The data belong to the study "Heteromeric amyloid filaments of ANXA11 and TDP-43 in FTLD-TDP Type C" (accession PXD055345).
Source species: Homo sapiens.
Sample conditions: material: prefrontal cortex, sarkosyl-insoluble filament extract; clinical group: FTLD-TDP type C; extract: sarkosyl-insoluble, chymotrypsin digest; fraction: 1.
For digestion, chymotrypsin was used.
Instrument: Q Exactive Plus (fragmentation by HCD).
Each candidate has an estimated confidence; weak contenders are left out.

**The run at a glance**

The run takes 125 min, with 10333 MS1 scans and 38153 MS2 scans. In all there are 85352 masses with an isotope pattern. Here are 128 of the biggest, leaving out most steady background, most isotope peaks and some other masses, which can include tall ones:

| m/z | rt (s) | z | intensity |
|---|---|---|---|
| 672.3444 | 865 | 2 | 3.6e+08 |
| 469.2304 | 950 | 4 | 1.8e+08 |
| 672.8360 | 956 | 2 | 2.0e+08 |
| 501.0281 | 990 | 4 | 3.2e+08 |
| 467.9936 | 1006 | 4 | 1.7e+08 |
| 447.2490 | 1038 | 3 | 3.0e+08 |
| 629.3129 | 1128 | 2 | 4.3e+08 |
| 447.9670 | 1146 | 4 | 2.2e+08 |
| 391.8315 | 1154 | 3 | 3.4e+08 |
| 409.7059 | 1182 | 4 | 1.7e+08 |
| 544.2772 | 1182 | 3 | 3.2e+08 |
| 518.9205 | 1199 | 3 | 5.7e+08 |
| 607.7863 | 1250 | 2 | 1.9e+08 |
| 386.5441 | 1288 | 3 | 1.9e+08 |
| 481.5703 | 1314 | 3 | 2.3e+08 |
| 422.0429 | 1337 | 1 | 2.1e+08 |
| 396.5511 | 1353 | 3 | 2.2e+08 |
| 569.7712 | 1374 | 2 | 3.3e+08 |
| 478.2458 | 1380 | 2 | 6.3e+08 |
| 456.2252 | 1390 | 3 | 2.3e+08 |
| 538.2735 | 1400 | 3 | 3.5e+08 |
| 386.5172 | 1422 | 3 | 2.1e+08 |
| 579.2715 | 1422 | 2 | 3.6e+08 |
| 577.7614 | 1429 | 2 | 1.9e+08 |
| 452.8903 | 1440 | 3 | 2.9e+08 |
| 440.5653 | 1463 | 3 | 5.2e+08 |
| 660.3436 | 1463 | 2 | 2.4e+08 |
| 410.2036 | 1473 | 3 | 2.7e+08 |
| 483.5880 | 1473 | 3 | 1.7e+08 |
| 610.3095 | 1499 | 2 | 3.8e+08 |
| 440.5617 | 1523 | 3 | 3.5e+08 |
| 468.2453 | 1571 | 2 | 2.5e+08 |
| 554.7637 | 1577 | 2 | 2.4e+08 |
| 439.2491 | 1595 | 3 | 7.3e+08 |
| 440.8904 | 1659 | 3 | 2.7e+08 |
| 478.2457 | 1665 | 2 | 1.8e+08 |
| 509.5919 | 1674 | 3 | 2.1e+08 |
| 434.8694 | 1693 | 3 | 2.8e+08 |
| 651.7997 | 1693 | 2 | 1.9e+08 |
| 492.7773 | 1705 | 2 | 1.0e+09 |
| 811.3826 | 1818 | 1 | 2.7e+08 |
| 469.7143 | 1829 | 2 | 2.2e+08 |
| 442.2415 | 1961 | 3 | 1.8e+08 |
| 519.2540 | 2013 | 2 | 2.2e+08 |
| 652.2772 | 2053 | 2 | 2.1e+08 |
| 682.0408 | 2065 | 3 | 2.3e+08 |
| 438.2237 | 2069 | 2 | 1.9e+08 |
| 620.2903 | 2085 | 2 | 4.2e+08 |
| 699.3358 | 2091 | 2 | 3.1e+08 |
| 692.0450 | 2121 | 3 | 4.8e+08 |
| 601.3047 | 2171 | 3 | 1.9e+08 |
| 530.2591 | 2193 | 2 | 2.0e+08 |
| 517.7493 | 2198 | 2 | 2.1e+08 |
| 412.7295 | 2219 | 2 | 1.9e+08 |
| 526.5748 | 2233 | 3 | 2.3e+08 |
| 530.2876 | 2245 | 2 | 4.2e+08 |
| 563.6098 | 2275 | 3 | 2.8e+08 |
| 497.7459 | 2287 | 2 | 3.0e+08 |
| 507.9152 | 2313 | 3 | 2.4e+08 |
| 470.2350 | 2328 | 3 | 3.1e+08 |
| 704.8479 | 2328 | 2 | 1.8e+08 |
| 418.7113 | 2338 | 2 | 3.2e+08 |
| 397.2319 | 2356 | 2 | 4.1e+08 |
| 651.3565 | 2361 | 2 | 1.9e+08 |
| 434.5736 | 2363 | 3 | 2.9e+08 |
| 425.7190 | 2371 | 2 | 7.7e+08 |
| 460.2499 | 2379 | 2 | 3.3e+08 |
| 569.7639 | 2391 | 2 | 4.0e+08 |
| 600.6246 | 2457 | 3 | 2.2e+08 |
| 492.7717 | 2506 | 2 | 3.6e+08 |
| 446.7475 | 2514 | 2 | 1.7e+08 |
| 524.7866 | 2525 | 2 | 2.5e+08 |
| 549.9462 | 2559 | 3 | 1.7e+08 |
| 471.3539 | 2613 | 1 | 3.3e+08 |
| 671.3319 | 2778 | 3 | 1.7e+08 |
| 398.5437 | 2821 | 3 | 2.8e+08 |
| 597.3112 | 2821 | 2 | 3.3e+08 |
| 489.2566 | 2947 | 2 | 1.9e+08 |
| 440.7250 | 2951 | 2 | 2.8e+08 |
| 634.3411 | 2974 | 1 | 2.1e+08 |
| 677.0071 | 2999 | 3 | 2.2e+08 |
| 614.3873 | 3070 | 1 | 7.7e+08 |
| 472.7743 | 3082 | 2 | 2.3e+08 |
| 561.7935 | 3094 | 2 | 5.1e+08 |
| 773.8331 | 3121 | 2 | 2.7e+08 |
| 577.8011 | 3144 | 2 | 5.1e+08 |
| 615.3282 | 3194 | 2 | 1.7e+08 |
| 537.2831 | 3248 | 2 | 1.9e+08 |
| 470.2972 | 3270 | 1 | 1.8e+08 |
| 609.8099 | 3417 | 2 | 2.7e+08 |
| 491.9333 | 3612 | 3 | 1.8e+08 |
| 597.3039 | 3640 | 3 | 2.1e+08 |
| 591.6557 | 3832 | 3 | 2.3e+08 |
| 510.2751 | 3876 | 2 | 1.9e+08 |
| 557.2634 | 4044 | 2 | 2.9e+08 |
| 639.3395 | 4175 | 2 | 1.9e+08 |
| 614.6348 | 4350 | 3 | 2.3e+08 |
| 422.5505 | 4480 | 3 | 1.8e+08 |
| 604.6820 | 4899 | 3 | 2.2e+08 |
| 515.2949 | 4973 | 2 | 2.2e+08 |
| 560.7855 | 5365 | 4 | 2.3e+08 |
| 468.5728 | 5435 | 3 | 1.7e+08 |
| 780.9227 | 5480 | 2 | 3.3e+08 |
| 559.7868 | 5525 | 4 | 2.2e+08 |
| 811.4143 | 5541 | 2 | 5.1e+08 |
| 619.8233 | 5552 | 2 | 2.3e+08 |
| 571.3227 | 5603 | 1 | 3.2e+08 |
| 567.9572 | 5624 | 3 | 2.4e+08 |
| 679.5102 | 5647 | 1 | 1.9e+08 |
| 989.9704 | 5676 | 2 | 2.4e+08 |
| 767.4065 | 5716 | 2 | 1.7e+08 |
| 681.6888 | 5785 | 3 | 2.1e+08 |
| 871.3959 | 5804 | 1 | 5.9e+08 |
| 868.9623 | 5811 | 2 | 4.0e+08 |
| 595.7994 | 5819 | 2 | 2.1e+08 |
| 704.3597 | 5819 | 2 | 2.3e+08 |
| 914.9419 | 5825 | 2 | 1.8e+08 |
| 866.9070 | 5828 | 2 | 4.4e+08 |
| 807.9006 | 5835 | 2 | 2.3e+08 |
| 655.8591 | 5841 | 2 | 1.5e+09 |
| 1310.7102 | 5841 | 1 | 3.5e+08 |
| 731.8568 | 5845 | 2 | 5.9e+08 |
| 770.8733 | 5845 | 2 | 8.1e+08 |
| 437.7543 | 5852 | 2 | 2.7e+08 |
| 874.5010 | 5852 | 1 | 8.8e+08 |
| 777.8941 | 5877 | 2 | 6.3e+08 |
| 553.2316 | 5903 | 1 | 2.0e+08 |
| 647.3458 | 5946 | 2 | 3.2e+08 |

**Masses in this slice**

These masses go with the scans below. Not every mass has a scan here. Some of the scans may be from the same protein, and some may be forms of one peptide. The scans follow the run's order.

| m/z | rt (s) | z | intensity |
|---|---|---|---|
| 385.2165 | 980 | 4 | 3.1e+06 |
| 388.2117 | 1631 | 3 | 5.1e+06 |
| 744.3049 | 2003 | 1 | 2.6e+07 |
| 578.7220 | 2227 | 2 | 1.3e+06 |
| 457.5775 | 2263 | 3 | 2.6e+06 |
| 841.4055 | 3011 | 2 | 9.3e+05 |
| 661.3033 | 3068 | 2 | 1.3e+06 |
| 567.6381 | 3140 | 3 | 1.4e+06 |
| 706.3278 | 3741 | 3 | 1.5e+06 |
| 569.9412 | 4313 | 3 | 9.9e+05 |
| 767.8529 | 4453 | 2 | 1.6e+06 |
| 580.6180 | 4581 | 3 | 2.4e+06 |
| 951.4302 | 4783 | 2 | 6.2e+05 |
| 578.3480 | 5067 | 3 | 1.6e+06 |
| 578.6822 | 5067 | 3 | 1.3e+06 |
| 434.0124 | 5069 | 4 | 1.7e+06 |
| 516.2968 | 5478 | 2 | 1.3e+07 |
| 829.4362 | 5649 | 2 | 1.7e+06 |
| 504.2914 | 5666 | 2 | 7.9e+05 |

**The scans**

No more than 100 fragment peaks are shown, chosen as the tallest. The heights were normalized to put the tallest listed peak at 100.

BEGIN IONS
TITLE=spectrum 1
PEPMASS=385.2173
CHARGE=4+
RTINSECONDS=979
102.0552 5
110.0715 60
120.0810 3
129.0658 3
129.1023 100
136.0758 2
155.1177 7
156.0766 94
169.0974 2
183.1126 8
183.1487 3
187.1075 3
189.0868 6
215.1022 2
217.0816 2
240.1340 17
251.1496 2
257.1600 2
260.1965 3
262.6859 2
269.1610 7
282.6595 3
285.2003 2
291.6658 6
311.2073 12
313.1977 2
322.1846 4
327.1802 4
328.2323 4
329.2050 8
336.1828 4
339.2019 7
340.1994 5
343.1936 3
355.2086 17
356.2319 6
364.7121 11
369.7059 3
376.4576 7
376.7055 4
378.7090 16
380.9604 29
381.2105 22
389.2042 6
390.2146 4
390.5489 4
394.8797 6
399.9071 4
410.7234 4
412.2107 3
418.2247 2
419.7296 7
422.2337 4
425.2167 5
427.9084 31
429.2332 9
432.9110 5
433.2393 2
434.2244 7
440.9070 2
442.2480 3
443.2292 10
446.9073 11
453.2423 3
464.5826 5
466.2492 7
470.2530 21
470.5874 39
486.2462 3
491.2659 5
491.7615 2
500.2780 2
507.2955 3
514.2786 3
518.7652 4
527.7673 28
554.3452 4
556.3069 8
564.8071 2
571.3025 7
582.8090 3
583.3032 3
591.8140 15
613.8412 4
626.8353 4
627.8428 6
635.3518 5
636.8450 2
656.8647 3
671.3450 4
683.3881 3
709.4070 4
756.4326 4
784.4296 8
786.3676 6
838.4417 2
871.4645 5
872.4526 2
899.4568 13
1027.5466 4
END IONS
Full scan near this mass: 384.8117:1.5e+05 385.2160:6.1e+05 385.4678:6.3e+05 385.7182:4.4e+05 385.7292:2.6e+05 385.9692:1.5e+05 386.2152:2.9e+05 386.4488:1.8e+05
Peak annotations: y1 156.08, y2 269.16, y3 340.20, y6 709.41, y6^2+ 355.21, y7 838.44, y7^2+ 419.73, y8^2+ 470.25, y9^2+ 527.77, y10^2+ 591.81, y10^3+ 394.88, y11^3+ 427.91, y12^3+ 446.91, y13^3+ 470.59, b3 257.16, b4 356.23, b12^2+ 635.35, y2-H2O 251.15, y3-H2O 322.18, y7-H2O^2+ 410.72, y9-H2O^2+ 518.77, y10-H2O^2+ 582.81, y10-NH3^2+ 583.30, b2-NH3 183.11, b3-NH3 240.13, b3-H2O^2+ 120.08, b4-NH3 339.20, b6-NH3^2+ 291.67, b12-NH3^2+ 626.84, b13-NH3^2+ 683.39, a4 328.23, precursor-NH3^4+ 380.96, internal AG 129.07, internal DT-CO 189.09, internal DT 217.08, immonium E 102.06, immonium H 110.07, precursor-NH3^4+ isotope 381.21
ID: KAGVKDTENRVALH
How sure: 99%

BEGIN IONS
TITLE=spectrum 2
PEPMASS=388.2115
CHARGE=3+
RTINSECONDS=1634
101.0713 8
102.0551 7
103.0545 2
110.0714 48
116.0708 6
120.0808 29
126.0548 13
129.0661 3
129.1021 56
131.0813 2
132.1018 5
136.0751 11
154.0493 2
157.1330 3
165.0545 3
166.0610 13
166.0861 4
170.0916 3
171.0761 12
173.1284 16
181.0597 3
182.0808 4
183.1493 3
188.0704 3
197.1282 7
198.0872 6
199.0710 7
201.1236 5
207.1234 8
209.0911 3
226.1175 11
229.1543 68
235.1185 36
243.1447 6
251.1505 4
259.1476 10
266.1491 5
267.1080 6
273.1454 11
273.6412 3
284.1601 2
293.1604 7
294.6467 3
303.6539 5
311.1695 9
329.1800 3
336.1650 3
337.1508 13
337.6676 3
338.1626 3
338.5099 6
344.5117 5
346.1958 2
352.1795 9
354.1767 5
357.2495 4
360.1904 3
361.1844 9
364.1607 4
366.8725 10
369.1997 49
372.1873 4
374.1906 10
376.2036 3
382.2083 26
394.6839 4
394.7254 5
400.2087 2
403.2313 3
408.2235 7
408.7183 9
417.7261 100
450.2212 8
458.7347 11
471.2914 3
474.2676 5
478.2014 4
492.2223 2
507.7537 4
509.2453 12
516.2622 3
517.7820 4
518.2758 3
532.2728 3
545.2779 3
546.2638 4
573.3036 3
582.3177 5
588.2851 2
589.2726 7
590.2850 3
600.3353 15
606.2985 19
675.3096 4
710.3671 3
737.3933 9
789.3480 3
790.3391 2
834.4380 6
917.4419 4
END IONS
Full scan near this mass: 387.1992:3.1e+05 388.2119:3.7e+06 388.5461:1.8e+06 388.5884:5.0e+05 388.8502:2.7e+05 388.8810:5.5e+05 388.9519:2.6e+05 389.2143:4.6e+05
Peak annotations: y1 132.10, y2 229.15, y3 357.25, y4 471.29, y5 600.34, y6 737.39, y6^2+ 369.20, y7 834.44, y7^2+ 417.73, y8^2+ 474.27, y9^2+ 517.78, b3 329.18, b9^2+ 516.26, y5-H2O 582.32, y6-H2O^2+ 360.19, y7-H2O^2+ 408.72, b2-H2O 198.09, b2-NH3 199.07, b3-H2O 311.17, b4-H2O 408.22, b5-H2O 545.28, b5-NH3 546.26, b5-H2O^2+ 273.15, b6-NH3 675.31, b6-H2O^2+ 337.67, b7-NH3 789.35, b7-H2O^2+ 394.68, b8-NH3 917.44, b8-H2O^2+ 458.73, b9-NH3^2+ 507.75, a1 101.07, precursor-H2O^3+ 382.21, internal SL-CO 173.13, internal SL 201.12, internal PH-CO 207.12, internal PH 235.12, internal NK 243.14, internal HE 267.11, internal ENK-H2O 354.18, internal PHE 364.16, internal ENK 372.19, internal PHEN 478.20, internal HENK 509.25, internal PHENK 606.30, immonium E 102.06, immonium H 110.07
ID: QSLPHENKPL
How sure: 99%

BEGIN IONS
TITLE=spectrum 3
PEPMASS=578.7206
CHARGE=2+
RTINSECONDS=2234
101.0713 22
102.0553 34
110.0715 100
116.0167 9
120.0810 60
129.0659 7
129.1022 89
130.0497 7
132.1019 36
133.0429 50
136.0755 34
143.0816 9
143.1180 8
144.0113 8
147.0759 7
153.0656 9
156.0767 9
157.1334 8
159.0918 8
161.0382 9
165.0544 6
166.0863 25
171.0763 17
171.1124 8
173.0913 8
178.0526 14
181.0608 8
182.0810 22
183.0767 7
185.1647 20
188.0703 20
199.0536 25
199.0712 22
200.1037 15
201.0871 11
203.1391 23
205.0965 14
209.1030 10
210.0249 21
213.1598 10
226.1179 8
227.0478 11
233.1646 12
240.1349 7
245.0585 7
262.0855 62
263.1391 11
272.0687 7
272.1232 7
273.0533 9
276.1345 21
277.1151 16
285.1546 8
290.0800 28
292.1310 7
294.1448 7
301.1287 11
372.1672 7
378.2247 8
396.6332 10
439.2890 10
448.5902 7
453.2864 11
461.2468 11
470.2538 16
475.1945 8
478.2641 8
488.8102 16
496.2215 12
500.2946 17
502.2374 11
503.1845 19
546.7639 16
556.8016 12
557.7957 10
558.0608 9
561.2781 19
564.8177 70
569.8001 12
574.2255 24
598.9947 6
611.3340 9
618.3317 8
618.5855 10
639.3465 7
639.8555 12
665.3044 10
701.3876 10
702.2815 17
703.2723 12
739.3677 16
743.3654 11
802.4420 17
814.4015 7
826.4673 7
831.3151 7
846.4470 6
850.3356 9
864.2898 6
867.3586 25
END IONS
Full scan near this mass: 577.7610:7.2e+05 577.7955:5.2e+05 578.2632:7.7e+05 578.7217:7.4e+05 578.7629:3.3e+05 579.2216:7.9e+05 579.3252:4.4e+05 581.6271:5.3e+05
Peak annotations: y1 166.09, y2 294.14, y4 502.24, y5 665.30, y7 867.36, b2 290.08, b6^2+ 396.63, y2-H2O 276.13, y2-NH3 277.12, y7-NH3 850.34, b2-H2O 272.07, a1 133.04, a2 262.09, internal YHA 372.17, internal SDYH 503.18, immonium Q 101.07, immonium E 102.06, immonium H 110.07, immonium F 120.08, immonium Y 136.08
ID: C(cam)ESDYHAQF
How sure: 95%

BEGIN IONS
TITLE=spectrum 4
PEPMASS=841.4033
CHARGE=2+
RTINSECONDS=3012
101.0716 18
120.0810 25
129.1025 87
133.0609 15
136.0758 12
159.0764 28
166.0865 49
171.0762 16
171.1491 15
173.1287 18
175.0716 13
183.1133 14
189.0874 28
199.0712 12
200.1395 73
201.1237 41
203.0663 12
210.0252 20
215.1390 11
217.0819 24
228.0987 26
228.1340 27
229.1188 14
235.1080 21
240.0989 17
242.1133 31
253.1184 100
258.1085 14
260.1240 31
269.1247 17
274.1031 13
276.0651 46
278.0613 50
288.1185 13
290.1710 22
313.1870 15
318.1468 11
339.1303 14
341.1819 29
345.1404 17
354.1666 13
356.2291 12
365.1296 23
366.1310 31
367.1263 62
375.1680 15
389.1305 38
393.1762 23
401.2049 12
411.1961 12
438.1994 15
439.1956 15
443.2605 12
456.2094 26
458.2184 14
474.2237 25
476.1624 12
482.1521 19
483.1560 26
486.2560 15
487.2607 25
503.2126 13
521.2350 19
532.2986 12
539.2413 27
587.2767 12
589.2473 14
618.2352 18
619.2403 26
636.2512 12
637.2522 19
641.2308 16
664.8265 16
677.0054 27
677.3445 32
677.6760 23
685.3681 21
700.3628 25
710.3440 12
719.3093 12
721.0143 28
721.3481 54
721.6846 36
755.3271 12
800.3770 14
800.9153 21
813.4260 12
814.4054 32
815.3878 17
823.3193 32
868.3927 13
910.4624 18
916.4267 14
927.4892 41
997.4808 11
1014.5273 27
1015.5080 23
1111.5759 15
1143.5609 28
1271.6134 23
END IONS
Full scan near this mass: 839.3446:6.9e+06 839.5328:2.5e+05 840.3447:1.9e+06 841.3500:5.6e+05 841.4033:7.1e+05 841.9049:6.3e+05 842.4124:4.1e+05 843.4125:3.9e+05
Peak annotations: y1 166.09, y2 253.12, y3 354.17, y5 539.24, y7 755.33, b2 228.13, b3 356.23, b4 443.26, b6 685.37, b7 814.41, b8 927.49, b9 1014.53, b10 1143.56, b11 1271.61, b12^2+ 664.83, y2-H2O 235.11, y4-H2O 393.18, y5-H2O 521.24, b8-NH3 910.46, a2 200.14, internal SEQ 345.14, immonium Q 101.07, immonium F 120.08
ID: NLKSNQELSEQGTSF
How sure: 99%

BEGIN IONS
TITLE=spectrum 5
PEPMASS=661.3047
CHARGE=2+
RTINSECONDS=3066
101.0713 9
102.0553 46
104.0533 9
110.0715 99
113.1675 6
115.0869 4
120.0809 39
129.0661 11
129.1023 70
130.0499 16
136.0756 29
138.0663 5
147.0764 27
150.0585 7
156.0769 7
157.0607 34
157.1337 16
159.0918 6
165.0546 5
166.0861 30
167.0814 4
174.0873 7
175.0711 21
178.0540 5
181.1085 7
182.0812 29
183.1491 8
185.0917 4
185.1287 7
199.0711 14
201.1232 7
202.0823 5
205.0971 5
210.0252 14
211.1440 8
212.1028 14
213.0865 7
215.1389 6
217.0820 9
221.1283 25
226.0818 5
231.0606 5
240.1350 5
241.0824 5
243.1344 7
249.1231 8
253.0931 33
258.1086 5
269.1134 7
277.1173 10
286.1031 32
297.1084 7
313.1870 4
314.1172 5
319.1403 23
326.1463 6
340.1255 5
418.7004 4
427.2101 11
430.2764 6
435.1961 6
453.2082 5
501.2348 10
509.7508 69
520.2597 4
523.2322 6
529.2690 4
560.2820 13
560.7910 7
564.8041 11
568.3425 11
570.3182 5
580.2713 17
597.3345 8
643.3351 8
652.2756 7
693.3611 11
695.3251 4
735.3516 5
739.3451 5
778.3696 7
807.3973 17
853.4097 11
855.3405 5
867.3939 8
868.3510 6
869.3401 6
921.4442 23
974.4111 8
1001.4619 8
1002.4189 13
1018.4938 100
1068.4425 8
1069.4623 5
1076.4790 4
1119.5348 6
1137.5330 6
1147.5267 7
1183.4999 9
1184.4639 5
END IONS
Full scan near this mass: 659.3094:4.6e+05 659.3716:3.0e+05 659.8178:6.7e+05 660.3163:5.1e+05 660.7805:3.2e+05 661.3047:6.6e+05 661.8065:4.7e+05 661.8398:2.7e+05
Peak annotations: y1 166.09, y4 580.27, y5 693.36, y6 807.40, y7 921.44, y8 1018.49, y8^2+ 509.75, y9 1147.53, b2 175.07, y2-H2O 277.12, y8-NH3 1001.46, y8-NH3^2+ 501.23, b2-H2O 157.06, b3-H2O 286.10, a2 147.08, internal PNN 326.15, immonium E 102.06, immonium F 120.08
ID: SSEPNNLREEF
How sure: 99%
Likely also present: HDSISEEGFHY (2+, m/z 660.78): y1 182.08, b2 253.09, y2 319.14, b3 340.13, b4 453.21, y4 523.23, y5 652.28, y7 868.35, b9 1002.42

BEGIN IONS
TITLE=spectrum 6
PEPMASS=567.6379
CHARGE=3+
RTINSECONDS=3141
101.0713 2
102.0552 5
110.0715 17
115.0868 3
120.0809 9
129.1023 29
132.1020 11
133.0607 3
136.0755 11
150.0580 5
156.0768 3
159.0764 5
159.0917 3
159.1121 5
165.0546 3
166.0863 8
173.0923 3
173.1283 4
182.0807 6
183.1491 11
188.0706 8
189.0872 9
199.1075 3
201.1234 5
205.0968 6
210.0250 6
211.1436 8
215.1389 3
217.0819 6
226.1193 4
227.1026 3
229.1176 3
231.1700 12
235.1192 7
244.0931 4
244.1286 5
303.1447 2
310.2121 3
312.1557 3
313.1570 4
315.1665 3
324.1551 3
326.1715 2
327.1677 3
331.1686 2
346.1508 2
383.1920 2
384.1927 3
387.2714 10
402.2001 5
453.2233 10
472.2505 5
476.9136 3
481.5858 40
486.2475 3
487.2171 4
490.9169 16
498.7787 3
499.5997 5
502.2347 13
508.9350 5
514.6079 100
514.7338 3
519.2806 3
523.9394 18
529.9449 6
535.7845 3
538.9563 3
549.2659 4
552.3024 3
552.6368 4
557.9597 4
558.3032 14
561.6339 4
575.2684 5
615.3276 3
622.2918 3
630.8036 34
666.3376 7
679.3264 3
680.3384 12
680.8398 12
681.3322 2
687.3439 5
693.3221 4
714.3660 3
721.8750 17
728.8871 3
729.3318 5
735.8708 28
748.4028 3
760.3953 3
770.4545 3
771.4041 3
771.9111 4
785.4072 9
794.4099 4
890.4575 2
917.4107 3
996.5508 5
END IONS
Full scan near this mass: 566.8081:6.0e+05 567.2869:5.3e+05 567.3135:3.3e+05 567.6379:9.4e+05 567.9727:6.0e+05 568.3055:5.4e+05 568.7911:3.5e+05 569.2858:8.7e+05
Peak annotations: y1 132.10, y2 231.17, y10^2+ 615.33, b4 472.25, b8^2+ 502.23, b10^2+ 630.80, b11^2+ 679.33, b12^2+ 735.87, b13^2+ 785.41, b10-NH3^2+ 622.29, a2 159.11, precursor-H2O^3+ 561.63, immonium E 102.06
ID: SVREMREDEKPLVL
How sure: 90%

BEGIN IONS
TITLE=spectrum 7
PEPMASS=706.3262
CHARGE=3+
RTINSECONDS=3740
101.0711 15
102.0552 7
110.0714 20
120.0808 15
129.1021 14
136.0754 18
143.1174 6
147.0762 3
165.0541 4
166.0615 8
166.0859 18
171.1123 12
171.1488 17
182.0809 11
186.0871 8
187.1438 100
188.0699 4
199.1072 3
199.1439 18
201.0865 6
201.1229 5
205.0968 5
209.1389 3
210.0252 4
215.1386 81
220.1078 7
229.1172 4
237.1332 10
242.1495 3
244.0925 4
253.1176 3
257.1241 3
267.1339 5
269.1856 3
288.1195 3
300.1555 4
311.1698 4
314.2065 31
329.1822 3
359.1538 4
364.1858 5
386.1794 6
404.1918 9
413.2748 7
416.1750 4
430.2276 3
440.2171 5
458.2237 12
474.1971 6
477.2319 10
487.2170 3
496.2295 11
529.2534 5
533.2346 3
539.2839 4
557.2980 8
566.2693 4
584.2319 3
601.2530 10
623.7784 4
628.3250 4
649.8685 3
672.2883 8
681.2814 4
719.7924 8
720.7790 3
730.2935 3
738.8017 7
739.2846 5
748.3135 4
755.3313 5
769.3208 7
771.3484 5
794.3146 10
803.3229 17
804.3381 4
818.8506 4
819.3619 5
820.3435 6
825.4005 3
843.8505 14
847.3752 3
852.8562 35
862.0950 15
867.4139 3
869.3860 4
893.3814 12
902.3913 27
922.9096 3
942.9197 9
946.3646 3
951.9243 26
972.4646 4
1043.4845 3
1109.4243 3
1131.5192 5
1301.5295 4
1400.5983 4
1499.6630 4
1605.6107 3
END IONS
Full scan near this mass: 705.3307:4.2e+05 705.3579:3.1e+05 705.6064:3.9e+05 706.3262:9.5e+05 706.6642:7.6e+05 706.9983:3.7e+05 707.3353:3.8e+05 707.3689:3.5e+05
Peak annotations: y1 166.09, y2 267.13, y3 404.19, y4 533.23, y9 1131.52, y10^2+ 623.78, y11^2+ 681.28, y12^2+ 738.80, y13^2+ 803.32, y14^2+ 852.86, y15^2+ 902.39, y16^2+ 951.92, b2 215.14, b3 314.21, b4 413.27, y3-H2O 386.18, y11-H2O^2+ 672.29, y12-NH3^2+ 730.29, y13-H2O^2+ 794.31, y14-H2O^2+ 843.85, y15-H2O^2+ 893.38, y16-H2O^2+ 942.92, a2 187.14, internal VV-CO 171.15, internal QG 186.09, internal VV 199.14, internal VE-CO 201.12, internal VE 229.12, internal DQ 244.09, immonium Q 101.07, immonium E 102.06, immonium H 110.07, immonium F 120.08
ID: TLVVVEDDDQGREQEHTF
How sure: 90%

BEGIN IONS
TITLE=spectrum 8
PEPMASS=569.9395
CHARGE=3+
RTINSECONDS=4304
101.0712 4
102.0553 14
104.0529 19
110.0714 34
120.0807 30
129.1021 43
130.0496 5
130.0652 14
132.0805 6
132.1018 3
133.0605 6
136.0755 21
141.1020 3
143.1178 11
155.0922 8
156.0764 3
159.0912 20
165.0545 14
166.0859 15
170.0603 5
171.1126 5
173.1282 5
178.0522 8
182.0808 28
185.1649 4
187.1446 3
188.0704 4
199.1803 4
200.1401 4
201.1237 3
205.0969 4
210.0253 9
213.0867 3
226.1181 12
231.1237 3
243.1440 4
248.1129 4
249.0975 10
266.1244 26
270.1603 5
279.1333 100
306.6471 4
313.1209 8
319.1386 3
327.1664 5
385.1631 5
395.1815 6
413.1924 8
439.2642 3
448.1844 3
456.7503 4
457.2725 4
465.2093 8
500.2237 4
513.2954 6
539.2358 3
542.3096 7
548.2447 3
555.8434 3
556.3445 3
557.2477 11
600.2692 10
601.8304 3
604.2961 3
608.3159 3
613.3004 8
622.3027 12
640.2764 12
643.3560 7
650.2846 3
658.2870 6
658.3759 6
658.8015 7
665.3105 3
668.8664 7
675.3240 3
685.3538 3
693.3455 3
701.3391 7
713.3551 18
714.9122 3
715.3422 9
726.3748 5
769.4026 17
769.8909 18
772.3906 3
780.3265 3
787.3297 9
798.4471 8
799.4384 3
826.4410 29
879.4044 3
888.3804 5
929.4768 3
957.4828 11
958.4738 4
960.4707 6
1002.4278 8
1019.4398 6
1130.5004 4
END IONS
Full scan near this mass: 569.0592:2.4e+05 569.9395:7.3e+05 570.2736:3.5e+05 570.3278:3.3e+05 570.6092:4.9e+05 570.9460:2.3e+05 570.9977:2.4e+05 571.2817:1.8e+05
Peak annotations: y1 182.08, y2 279.13, y3 465.21, b2 266.12, b3 413.19, b4 500.22, b5 557.25, b6 658.29, b7 787.33, b8 888.38, b9 1002.43, b10 1130.50, b11^2+ 622.30, b12^2+ 715.34, b2-H2O 248.11, b2-NH3 249.10, b3-H2O 395.18, b5-H2O 539.24, b6-H2O 640.28, b7-H2O^2+ 385.16, b11-H2O^2+ 613.30, internal NK 243.14, internal TNKI 457.27, internal NKIW 542.31, immonium Q 101.07, immonium E 102.06, immonium H 110.07, immonium F 120.08, immonium Y 136.08, immonium W 159.09
ID: HQFSGTETNKIWPY
How sure: 99%

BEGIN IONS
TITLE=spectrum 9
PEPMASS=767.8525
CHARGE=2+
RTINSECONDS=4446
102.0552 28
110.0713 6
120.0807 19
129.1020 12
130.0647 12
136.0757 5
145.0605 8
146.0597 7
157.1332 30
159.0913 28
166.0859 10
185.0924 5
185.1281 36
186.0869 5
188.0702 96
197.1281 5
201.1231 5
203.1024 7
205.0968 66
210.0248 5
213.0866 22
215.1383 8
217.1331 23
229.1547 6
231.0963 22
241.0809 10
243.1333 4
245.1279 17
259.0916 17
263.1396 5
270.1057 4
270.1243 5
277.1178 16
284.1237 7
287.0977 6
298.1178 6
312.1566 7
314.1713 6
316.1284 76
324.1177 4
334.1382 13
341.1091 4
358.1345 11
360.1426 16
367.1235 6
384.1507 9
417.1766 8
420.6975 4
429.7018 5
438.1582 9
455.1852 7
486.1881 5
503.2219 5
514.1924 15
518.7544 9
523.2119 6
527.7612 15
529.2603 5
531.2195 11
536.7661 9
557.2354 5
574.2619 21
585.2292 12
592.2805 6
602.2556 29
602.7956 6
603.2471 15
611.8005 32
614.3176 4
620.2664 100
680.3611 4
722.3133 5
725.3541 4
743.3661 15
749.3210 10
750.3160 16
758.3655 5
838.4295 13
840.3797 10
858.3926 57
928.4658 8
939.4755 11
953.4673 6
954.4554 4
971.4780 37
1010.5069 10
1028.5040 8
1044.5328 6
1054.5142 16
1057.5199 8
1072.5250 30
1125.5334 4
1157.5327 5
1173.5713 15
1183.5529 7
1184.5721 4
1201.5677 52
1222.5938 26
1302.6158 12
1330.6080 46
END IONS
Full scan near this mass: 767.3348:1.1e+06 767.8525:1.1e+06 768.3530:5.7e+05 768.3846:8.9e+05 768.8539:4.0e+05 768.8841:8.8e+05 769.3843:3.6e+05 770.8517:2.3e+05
Peak annotations: y1 205.10, y2 334.14, b2 243.13, b6 743.37, b7 858.39, b7^2+ 429.70, b8 971.48, b9 1072.53, b9^2+ 536.77, b10 1201.57, b11 1330.61, y2-H2O 316.13, b6-H2O 725.35, b7-H2O 840.38, b7-H2O^2+ 420.70, b8-H2O 953.47, b8-NH3 954.46, b9-H2O 1054.51, b9-H2O^2+ 527.76, b10-H2O 1183.55, b10-H2O^2+ 592.28, a1 102.06, a2 215.14, a9 1044.53, a10 1173.57, a11 1302.62, immonium W 159.09
ID: EIRNTEDLTEEW
How sure: 99%
Likely also present: ALEPDATGTSKGIEF (2+, m/z 768.38): y1 166.09, b2 185.13, b3 314.17, y6 680.36, y8 838.43, y9 939.48, y10 1010.51, y11 1125.53, y12 1222.59

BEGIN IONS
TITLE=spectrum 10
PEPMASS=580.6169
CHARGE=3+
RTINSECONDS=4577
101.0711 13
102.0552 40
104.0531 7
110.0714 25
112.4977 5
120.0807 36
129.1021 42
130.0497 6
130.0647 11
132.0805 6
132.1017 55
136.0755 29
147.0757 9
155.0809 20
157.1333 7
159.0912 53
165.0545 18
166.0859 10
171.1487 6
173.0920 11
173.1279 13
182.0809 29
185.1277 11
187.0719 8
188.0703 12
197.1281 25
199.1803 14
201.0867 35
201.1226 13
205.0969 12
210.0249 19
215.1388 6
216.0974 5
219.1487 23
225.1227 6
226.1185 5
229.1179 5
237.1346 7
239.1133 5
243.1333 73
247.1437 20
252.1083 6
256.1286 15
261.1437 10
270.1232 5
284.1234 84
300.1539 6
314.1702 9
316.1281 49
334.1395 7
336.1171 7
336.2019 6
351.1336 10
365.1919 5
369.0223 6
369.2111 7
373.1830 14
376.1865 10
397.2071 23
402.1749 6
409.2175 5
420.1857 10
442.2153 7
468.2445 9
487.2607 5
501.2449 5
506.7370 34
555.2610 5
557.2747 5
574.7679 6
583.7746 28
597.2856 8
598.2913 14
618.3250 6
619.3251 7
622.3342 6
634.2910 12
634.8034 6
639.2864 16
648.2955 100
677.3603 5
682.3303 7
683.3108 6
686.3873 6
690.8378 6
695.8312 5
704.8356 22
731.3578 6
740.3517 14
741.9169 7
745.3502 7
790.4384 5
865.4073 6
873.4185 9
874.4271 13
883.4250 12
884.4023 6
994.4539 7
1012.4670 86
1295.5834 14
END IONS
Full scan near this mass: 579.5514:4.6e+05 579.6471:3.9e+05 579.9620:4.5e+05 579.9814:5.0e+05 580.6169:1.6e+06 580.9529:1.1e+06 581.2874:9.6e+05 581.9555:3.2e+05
Peak annotations: y1 132.10, y2 261.14, b7 683.31, b9 883.43, b9^2+ 442.22, b10 1012.47, b10^2+ 506.74, b11^2+ 555.26, b12^2+ 583.77, b13 1295.58, b13^2+ 648.30, b14^2+ 704.84, b15^2+ 740.35, y2-H2O 243.13, y3-H2O 314.17, b3-NH3 256.13, b9-H2O 865.41, b10-H2O 994.45, b12-H2O^2+ 574.77, b13-H2O^2+ 639.29, b14-H2O^2+ 695.83, internal EPG 284.12, internal GEL 300.15, internal LEPG 397.21, internal PGELA 468.24, internal PGELAE 597.29, immonium E 102.06, immonium H 110.07
ID: KGSDHSASLEPGELAEL
How sure: 99%

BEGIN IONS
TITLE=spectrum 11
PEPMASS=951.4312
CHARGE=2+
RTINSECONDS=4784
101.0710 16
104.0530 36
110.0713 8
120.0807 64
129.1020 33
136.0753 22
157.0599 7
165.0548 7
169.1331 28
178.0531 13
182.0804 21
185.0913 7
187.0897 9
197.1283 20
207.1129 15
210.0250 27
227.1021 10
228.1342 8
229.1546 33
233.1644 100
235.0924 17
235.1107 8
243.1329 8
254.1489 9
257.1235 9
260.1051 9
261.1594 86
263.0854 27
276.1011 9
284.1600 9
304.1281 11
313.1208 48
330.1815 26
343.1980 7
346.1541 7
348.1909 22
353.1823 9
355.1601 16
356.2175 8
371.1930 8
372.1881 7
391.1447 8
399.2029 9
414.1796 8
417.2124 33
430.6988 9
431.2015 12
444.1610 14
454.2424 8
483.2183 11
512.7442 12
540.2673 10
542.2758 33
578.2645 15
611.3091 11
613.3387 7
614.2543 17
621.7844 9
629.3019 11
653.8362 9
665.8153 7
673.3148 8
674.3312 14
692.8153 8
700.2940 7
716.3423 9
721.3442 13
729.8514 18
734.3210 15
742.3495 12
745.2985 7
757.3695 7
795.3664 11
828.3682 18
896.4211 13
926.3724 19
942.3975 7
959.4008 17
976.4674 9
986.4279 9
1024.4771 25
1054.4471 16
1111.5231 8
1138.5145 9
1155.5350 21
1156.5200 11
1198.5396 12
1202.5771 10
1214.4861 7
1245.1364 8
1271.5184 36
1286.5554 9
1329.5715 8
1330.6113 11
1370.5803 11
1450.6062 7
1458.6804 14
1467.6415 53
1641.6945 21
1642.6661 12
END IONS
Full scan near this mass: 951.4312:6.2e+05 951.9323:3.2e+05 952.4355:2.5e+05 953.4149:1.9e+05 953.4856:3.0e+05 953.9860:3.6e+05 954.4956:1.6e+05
Peak annotations: y1 182.08, y2 313.12, y3 444.16, y7 926.37, y8 1054.45, y9 1214.49, y10 1271.52, y11 1370.58, y12 1467.64, y12^2+ 734.32, y14 1641.69, b2 261.16, b3 348.19, b9 976.47, b11 1202.58, b12^2+ 665.82, b13 1458.68, b13^2+ 729.85, b14^2+ 795.37, y12-NH3 1450.61, b3-H2O 330.18, b4-H2O 417.21, b6-H2O 613.34, b13-NH3^2+ 721.34, a2 233.16, internal PV-CO 169.13, internal SP 185.09, internal PV 197.13, internal PE 227.10, internal MM-CO 235.09, internal PVG 254.15, internal QQ 257.12, internal QM 260.11, internal MM 263.09, internal SPV 284.16, internal GC(cam)K 346.15, internal PEQ 355.16, internal SSPV 371.19, internal QMM 391.14, internal PVGC(cam) 414.18, internal PEQQ 483.22, internal PVGC(cam)K 542.28, internal PEQQM 614.25, internal PEQQMM 745.30, immonium Q 101.07, immonium M 104.05, immonium F 120.08, immonium Y 136.08
ID: IFSSPVGC(cam)KPEQQMMY
How sure: 99%

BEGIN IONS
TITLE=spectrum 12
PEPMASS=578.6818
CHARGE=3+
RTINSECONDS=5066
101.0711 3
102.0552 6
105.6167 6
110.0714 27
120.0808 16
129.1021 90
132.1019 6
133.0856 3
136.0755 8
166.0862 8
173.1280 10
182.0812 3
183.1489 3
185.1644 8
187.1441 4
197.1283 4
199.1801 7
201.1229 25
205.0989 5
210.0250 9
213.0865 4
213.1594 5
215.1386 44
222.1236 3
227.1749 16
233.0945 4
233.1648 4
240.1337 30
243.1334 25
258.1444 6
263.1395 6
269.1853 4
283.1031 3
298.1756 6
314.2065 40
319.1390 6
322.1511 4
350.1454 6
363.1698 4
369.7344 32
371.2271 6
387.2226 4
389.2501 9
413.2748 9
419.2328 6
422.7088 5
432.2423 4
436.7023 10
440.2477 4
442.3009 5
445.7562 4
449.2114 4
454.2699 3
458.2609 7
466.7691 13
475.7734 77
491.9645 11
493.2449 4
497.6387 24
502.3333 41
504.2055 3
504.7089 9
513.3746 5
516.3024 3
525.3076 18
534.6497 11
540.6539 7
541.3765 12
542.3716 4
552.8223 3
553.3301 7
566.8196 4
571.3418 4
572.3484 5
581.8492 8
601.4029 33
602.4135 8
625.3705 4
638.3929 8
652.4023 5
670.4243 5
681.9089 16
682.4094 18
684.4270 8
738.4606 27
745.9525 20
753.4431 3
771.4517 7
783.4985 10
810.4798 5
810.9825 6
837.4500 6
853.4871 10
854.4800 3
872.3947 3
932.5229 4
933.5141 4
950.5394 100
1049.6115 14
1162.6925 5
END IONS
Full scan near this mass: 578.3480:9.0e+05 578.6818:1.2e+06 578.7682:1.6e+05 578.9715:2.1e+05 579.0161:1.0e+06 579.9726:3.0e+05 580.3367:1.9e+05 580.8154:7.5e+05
Peak annotations: y1 132.10, y3 389.25, y4 502.33, y5 601.40, y6 738.46, y6^2+ 369.73, y7 853.49, y8 950.54, y8^2+ 475.77, y9 1049.61, y9^2+ 525.31, y10 1162.69, y10^2+ 581.85, y11^2+ 638.39, y12^2+ 681.91, y13^2+ 745.95, y13^3+ 497.64, y14^2+ 810.48, y14^3+ 540.65, b2 243.13, b3 371.23, b4 458.26, b5 571.34, b6 684.43, b7 783.50, b10^2+ 566.82, y8-H2O 932.52, y8-NH3 933.51, y8-H2O^2+ 466.77, y9-H2O^2+ 516.30, b4-H2O 440.25, b5-H2O 553.33, a2 215.14, precursor-H2O^3+ 572.35, internal SL-CO 173.13, internal LV-CO 185.16, internal VP 197.13, internal LL-CO 199.18, internal SL 201.12, internal PD 213.09, internal LV 213.16, internal LL 227.17, internal EK-H2O 240.13, internal EK 258.14, internal SLL 314.21, internal PDH 350.15, internal SLLV 413.27, internal KSLL 442.30, internal VPDH 449.21, immonium E 102.06, immonium H 110.07, y12^2+ isotope 682.41, y14^2+ isotope 810.98
ID: IEKSLLVPDHVITRL via the M+1 peak
How sure: 99%

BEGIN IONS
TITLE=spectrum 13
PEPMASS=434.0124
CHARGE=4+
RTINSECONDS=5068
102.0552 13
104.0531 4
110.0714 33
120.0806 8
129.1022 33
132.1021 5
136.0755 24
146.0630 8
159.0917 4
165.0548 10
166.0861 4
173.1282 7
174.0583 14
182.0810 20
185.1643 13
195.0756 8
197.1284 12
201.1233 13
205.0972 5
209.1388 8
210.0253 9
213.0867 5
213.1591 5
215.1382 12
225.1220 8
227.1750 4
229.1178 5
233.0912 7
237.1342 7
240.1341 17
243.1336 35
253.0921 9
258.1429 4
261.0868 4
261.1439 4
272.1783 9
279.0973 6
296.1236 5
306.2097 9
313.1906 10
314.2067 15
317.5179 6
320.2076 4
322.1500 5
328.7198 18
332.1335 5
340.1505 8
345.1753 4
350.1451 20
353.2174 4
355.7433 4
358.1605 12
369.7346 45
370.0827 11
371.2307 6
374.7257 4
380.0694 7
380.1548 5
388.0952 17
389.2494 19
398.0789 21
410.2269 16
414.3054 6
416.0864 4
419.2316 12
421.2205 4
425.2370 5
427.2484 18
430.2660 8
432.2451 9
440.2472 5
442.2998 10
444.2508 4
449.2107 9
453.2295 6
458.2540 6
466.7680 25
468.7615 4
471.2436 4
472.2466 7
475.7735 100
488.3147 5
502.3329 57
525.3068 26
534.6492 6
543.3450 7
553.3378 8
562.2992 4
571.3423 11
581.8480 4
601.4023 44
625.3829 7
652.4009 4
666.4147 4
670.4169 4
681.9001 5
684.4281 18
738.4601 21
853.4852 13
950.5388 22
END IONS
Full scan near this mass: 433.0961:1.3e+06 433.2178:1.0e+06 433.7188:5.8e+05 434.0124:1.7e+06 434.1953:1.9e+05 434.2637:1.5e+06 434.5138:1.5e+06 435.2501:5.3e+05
Peak annotations: y1 132.10, y3 389.25, y4 502.33, y5 601.40, y6 738.46, y6^2+ 369.73, y7 853.49, y7^2+ 427.25, y8 950.54, y8^2+ 475.77, y8^3+ 317.52, y9^2+ 525.31, y10^2+ 581.85, y12^2+ 681.90, b2 243.13, b3 371.23, b5 571.34, b6 684.43, b14^3+ 534.65, y8-H2O^2+ 466.77, b2-H2O 225.12, b3-H2O 353.22, b4-H2O 440.25, b5-H2O 553.34, b6-H2O 666.41, a2 215.14, a5 543.35, internal SL-CO 173.13, internal LV-CO 185.16, internal VP 197.13, internal SL 201.12, internal HV-CO 209.14, internal PD 213.09, internal LV 213.16, internal LL 227.18, internal HV 237.13, internal EK-H2O 240.13, internal DH 253.09, internal EK 258.14, internal SLL 314.21, internal EKS 345.18, internal PDH 350.15, internal LVPD 425.24, internal KSLL 442.30, internal VPDH 449.21, internal PDHVI 562.30, immonium E 102.06, immonium H 110.07
ID: IEKSLLVPDHVITRL
How sure: 99%

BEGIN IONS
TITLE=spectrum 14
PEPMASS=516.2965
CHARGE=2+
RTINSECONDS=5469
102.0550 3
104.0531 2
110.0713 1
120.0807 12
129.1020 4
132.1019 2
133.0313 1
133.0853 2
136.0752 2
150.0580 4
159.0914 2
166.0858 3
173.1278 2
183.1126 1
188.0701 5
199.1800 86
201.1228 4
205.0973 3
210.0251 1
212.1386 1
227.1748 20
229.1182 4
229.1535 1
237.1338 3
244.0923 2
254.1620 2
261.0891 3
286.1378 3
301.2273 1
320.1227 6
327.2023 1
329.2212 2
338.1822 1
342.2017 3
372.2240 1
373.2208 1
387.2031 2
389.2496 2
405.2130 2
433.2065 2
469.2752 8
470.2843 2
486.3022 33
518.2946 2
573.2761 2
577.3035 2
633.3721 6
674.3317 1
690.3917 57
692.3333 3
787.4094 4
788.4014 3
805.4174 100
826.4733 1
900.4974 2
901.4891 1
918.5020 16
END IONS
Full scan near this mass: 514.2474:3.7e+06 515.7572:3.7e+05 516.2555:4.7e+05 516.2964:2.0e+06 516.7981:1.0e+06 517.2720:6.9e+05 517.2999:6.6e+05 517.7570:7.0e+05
Peak annotations: y1 132.10, y3 389.25, y4 486.30, y5 633.37, y6 690.39, y7 805.42, y8 918.50, b2 227.17, b3 342.20, b8 900.50, y3-NH3 372.22, y4-NH3 469.28, y7-H2O 787.41, a2 199.18, internal LD-CO 201.12, internal GF 205.10, internal LD 229.12, internal PR 254.16, internal LDG 286.14, internal DGF 320.12, internal LDGF 433.21, immonium F 120.08
ID: LLDGFPRTL
How sure: 99%

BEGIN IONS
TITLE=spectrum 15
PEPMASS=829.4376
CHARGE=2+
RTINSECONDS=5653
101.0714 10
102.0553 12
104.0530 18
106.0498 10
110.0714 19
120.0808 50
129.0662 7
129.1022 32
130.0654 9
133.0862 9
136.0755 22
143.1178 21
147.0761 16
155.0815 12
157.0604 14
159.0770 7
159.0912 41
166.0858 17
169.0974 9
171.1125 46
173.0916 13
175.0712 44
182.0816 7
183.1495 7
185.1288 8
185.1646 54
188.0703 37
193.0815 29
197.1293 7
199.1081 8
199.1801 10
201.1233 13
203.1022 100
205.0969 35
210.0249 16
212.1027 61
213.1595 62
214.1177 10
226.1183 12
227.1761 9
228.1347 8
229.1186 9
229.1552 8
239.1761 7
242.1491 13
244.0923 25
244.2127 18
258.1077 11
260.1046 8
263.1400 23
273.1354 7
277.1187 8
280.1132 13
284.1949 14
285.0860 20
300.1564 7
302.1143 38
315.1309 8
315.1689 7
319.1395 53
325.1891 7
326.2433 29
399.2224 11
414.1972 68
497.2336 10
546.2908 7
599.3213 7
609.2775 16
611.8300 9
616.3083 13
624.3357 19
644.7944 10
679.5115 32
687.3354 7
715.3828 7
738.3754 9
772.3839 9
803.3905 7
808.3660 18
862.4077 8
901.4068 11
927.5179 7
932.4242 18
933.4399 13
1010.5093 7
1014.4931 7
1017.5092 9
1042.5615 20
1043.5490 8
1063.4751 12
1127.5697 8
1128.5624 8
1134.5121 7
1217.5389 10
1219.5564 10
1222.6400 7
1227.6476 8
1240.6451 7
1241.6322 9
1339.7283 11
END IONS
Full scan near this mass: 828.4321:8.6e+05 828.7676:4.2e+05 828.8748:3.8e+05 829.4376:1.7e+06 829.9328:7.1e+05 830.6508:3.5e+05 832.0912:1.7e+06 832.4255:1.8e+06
Peak annotations: y1 205.10, y2 319.14, y5 616.31, b2 213.16, b3 326.24, b9 1042.56, b12 1339.73, y2-NH3 302.11, b11-H2O 1222.64, b11-H2O^2+ 611.83, a2 185.16, immonium M 104.05, immonium W 159.09
ID: IVLINKMDDPTVNW
How sure: 99%

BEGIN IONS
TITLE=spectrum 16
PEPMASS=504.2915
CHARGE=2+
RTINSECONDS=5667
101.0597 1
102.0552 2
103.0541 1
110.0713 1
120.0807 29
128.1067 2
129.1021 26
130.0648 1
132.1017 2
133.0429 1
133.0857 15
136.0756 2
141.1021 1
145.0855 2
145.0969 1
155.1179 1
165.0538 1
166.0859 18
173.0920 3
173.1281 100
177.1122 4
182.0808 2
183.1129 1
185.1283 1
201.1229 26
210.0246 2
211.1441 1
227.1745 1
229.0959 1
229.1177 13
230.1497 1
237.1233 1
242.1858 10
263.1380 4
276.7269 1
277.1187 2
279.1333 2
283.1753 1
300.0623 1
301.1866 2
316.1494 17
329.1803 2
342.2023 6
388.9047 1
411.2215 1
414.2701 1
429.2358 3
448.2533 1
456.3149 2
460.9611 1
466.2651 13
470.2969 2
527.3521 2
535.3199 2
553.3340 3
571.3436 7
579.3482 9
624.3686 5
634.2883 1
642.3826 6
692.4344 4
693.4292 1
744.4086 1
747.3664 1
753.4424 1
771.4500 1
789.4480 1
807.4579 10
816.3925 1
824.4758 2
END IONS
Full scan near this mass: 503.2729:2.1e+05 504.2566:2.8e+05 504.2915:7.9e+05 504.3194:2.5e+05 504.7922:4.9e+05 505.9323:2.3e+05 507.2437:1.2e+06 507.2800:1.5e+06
Peak annotations: y1 166.09, y2 237.12, y4 466.27, y5 579.35, y6 692.43, y7 807.46, b2 201.12, b3 316.15, b4 429.24, y4-H2O 448.25, y7-H2O 789.45, b2-H2O 183.11, b4-H2O 411.22, b7-H2O 753.44, a2 173.13, internal TA-CO 145.10, internal TA 173.09, internal LL 227.17, internal LD 229.12, internal KT 230.15, internal LK 242.19, internal KTA-H2O 283.18, internal KTA 301.19, internal LDL 342.20, internal LKTA 414.27, internal LLKT 456.31, internal DLLK 470.30, immonium F 120.08
ID: SLDLLKTAF
How sure: 99%

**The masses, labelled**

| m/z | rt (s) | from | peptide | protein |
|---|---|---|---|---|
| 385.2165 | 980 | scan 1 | KAGVKDTENRVALH | NAT14 |
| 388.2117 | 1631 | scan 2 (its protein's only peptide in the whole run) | QSLPHENKPL | CSTB (rests on one peptide) |
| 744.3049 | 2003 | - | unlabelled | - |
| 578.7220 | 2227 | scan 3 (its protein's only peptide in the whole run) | C(cam)ESDYHAQF | ABLIM3 (rests on one peptide) |
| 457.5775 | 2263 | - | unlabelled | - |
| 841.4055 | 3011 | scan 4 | NLKSNQELSEQGTSF | MRPL44 |
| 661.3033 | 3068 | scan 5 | SSEPNNLREEF | EPB41L4B |
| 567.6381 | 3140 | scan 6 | SVREMREDEKPLVL | NAT14 |
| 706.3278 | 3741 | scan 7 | TLVVVEDDDQGREQEHTF | EPB41L4B |
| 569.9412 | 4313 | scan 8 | HQFSGTETNKIWPY | AK4 |
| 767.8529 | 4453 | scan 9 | EIRNTEDLTEEW | GMFB |
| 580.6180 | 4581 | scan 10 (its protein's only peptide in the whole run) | KGSDHSASLEPGELAEL | NANS (rests on one peptide) |
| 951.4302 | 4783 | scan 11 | IFSSPVGC(cam)KPEQQMMY | GMFB (or a close relative) |
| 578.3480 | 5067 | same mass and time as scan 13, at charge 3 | IEKSLLVPDHVITRL | AK4 |
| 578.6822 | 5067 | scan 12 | IEKSLLVPDHVITRL via the M+1 peak | AK4 |
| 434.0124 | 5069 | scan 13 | IEKSLLVPDHVITRL | AK4 |
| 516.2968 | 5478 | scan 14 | LLDGFPRTL | AK4 (or a close relative) |
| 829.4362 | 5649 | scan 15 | IVLINKMDDPTVNW | GSPT2 (or a close relative) |
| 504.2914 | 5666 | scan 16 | SLDLLKTAF | MRPL44 |

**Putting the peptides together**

- Scans 1 and 6: 2 peptides of Probable N-acetyltransferase 14 (NAT14, Q8WUY8). These scans cover residues 7-20 and 24-37 of its 206 residues.
- Scans 4 and 16: 2 peptides of Large ribosomal subunit protein mL44 (MRPL44, Q9H9J2). These scans cover residues 84-92 and 118-132 of its 332 residues.
- Scans 5 and 7: 2 peptides of Band 4.1-like protein 4B (EPB41L4B, Q9H329). These scans cover residues 166-176 and 324-341 of its 900 residues.
- Scans 8, 12, 13 and 14: 3 peptides of Adenylate kinase 4, mitochondrial (AK4, P27144). These scans cover residues 58-72, 86-94 and 192-205 of its 223 residues. 1 of the peptides could also come from a close relative.
- Scans 9 and 11: 2 peptides of Glia maturation factor beta (GMFB, P60983). These scans cover residues 89-104 and 122-133 of its 142 residues. 1 of the peptides could also come from a close relative.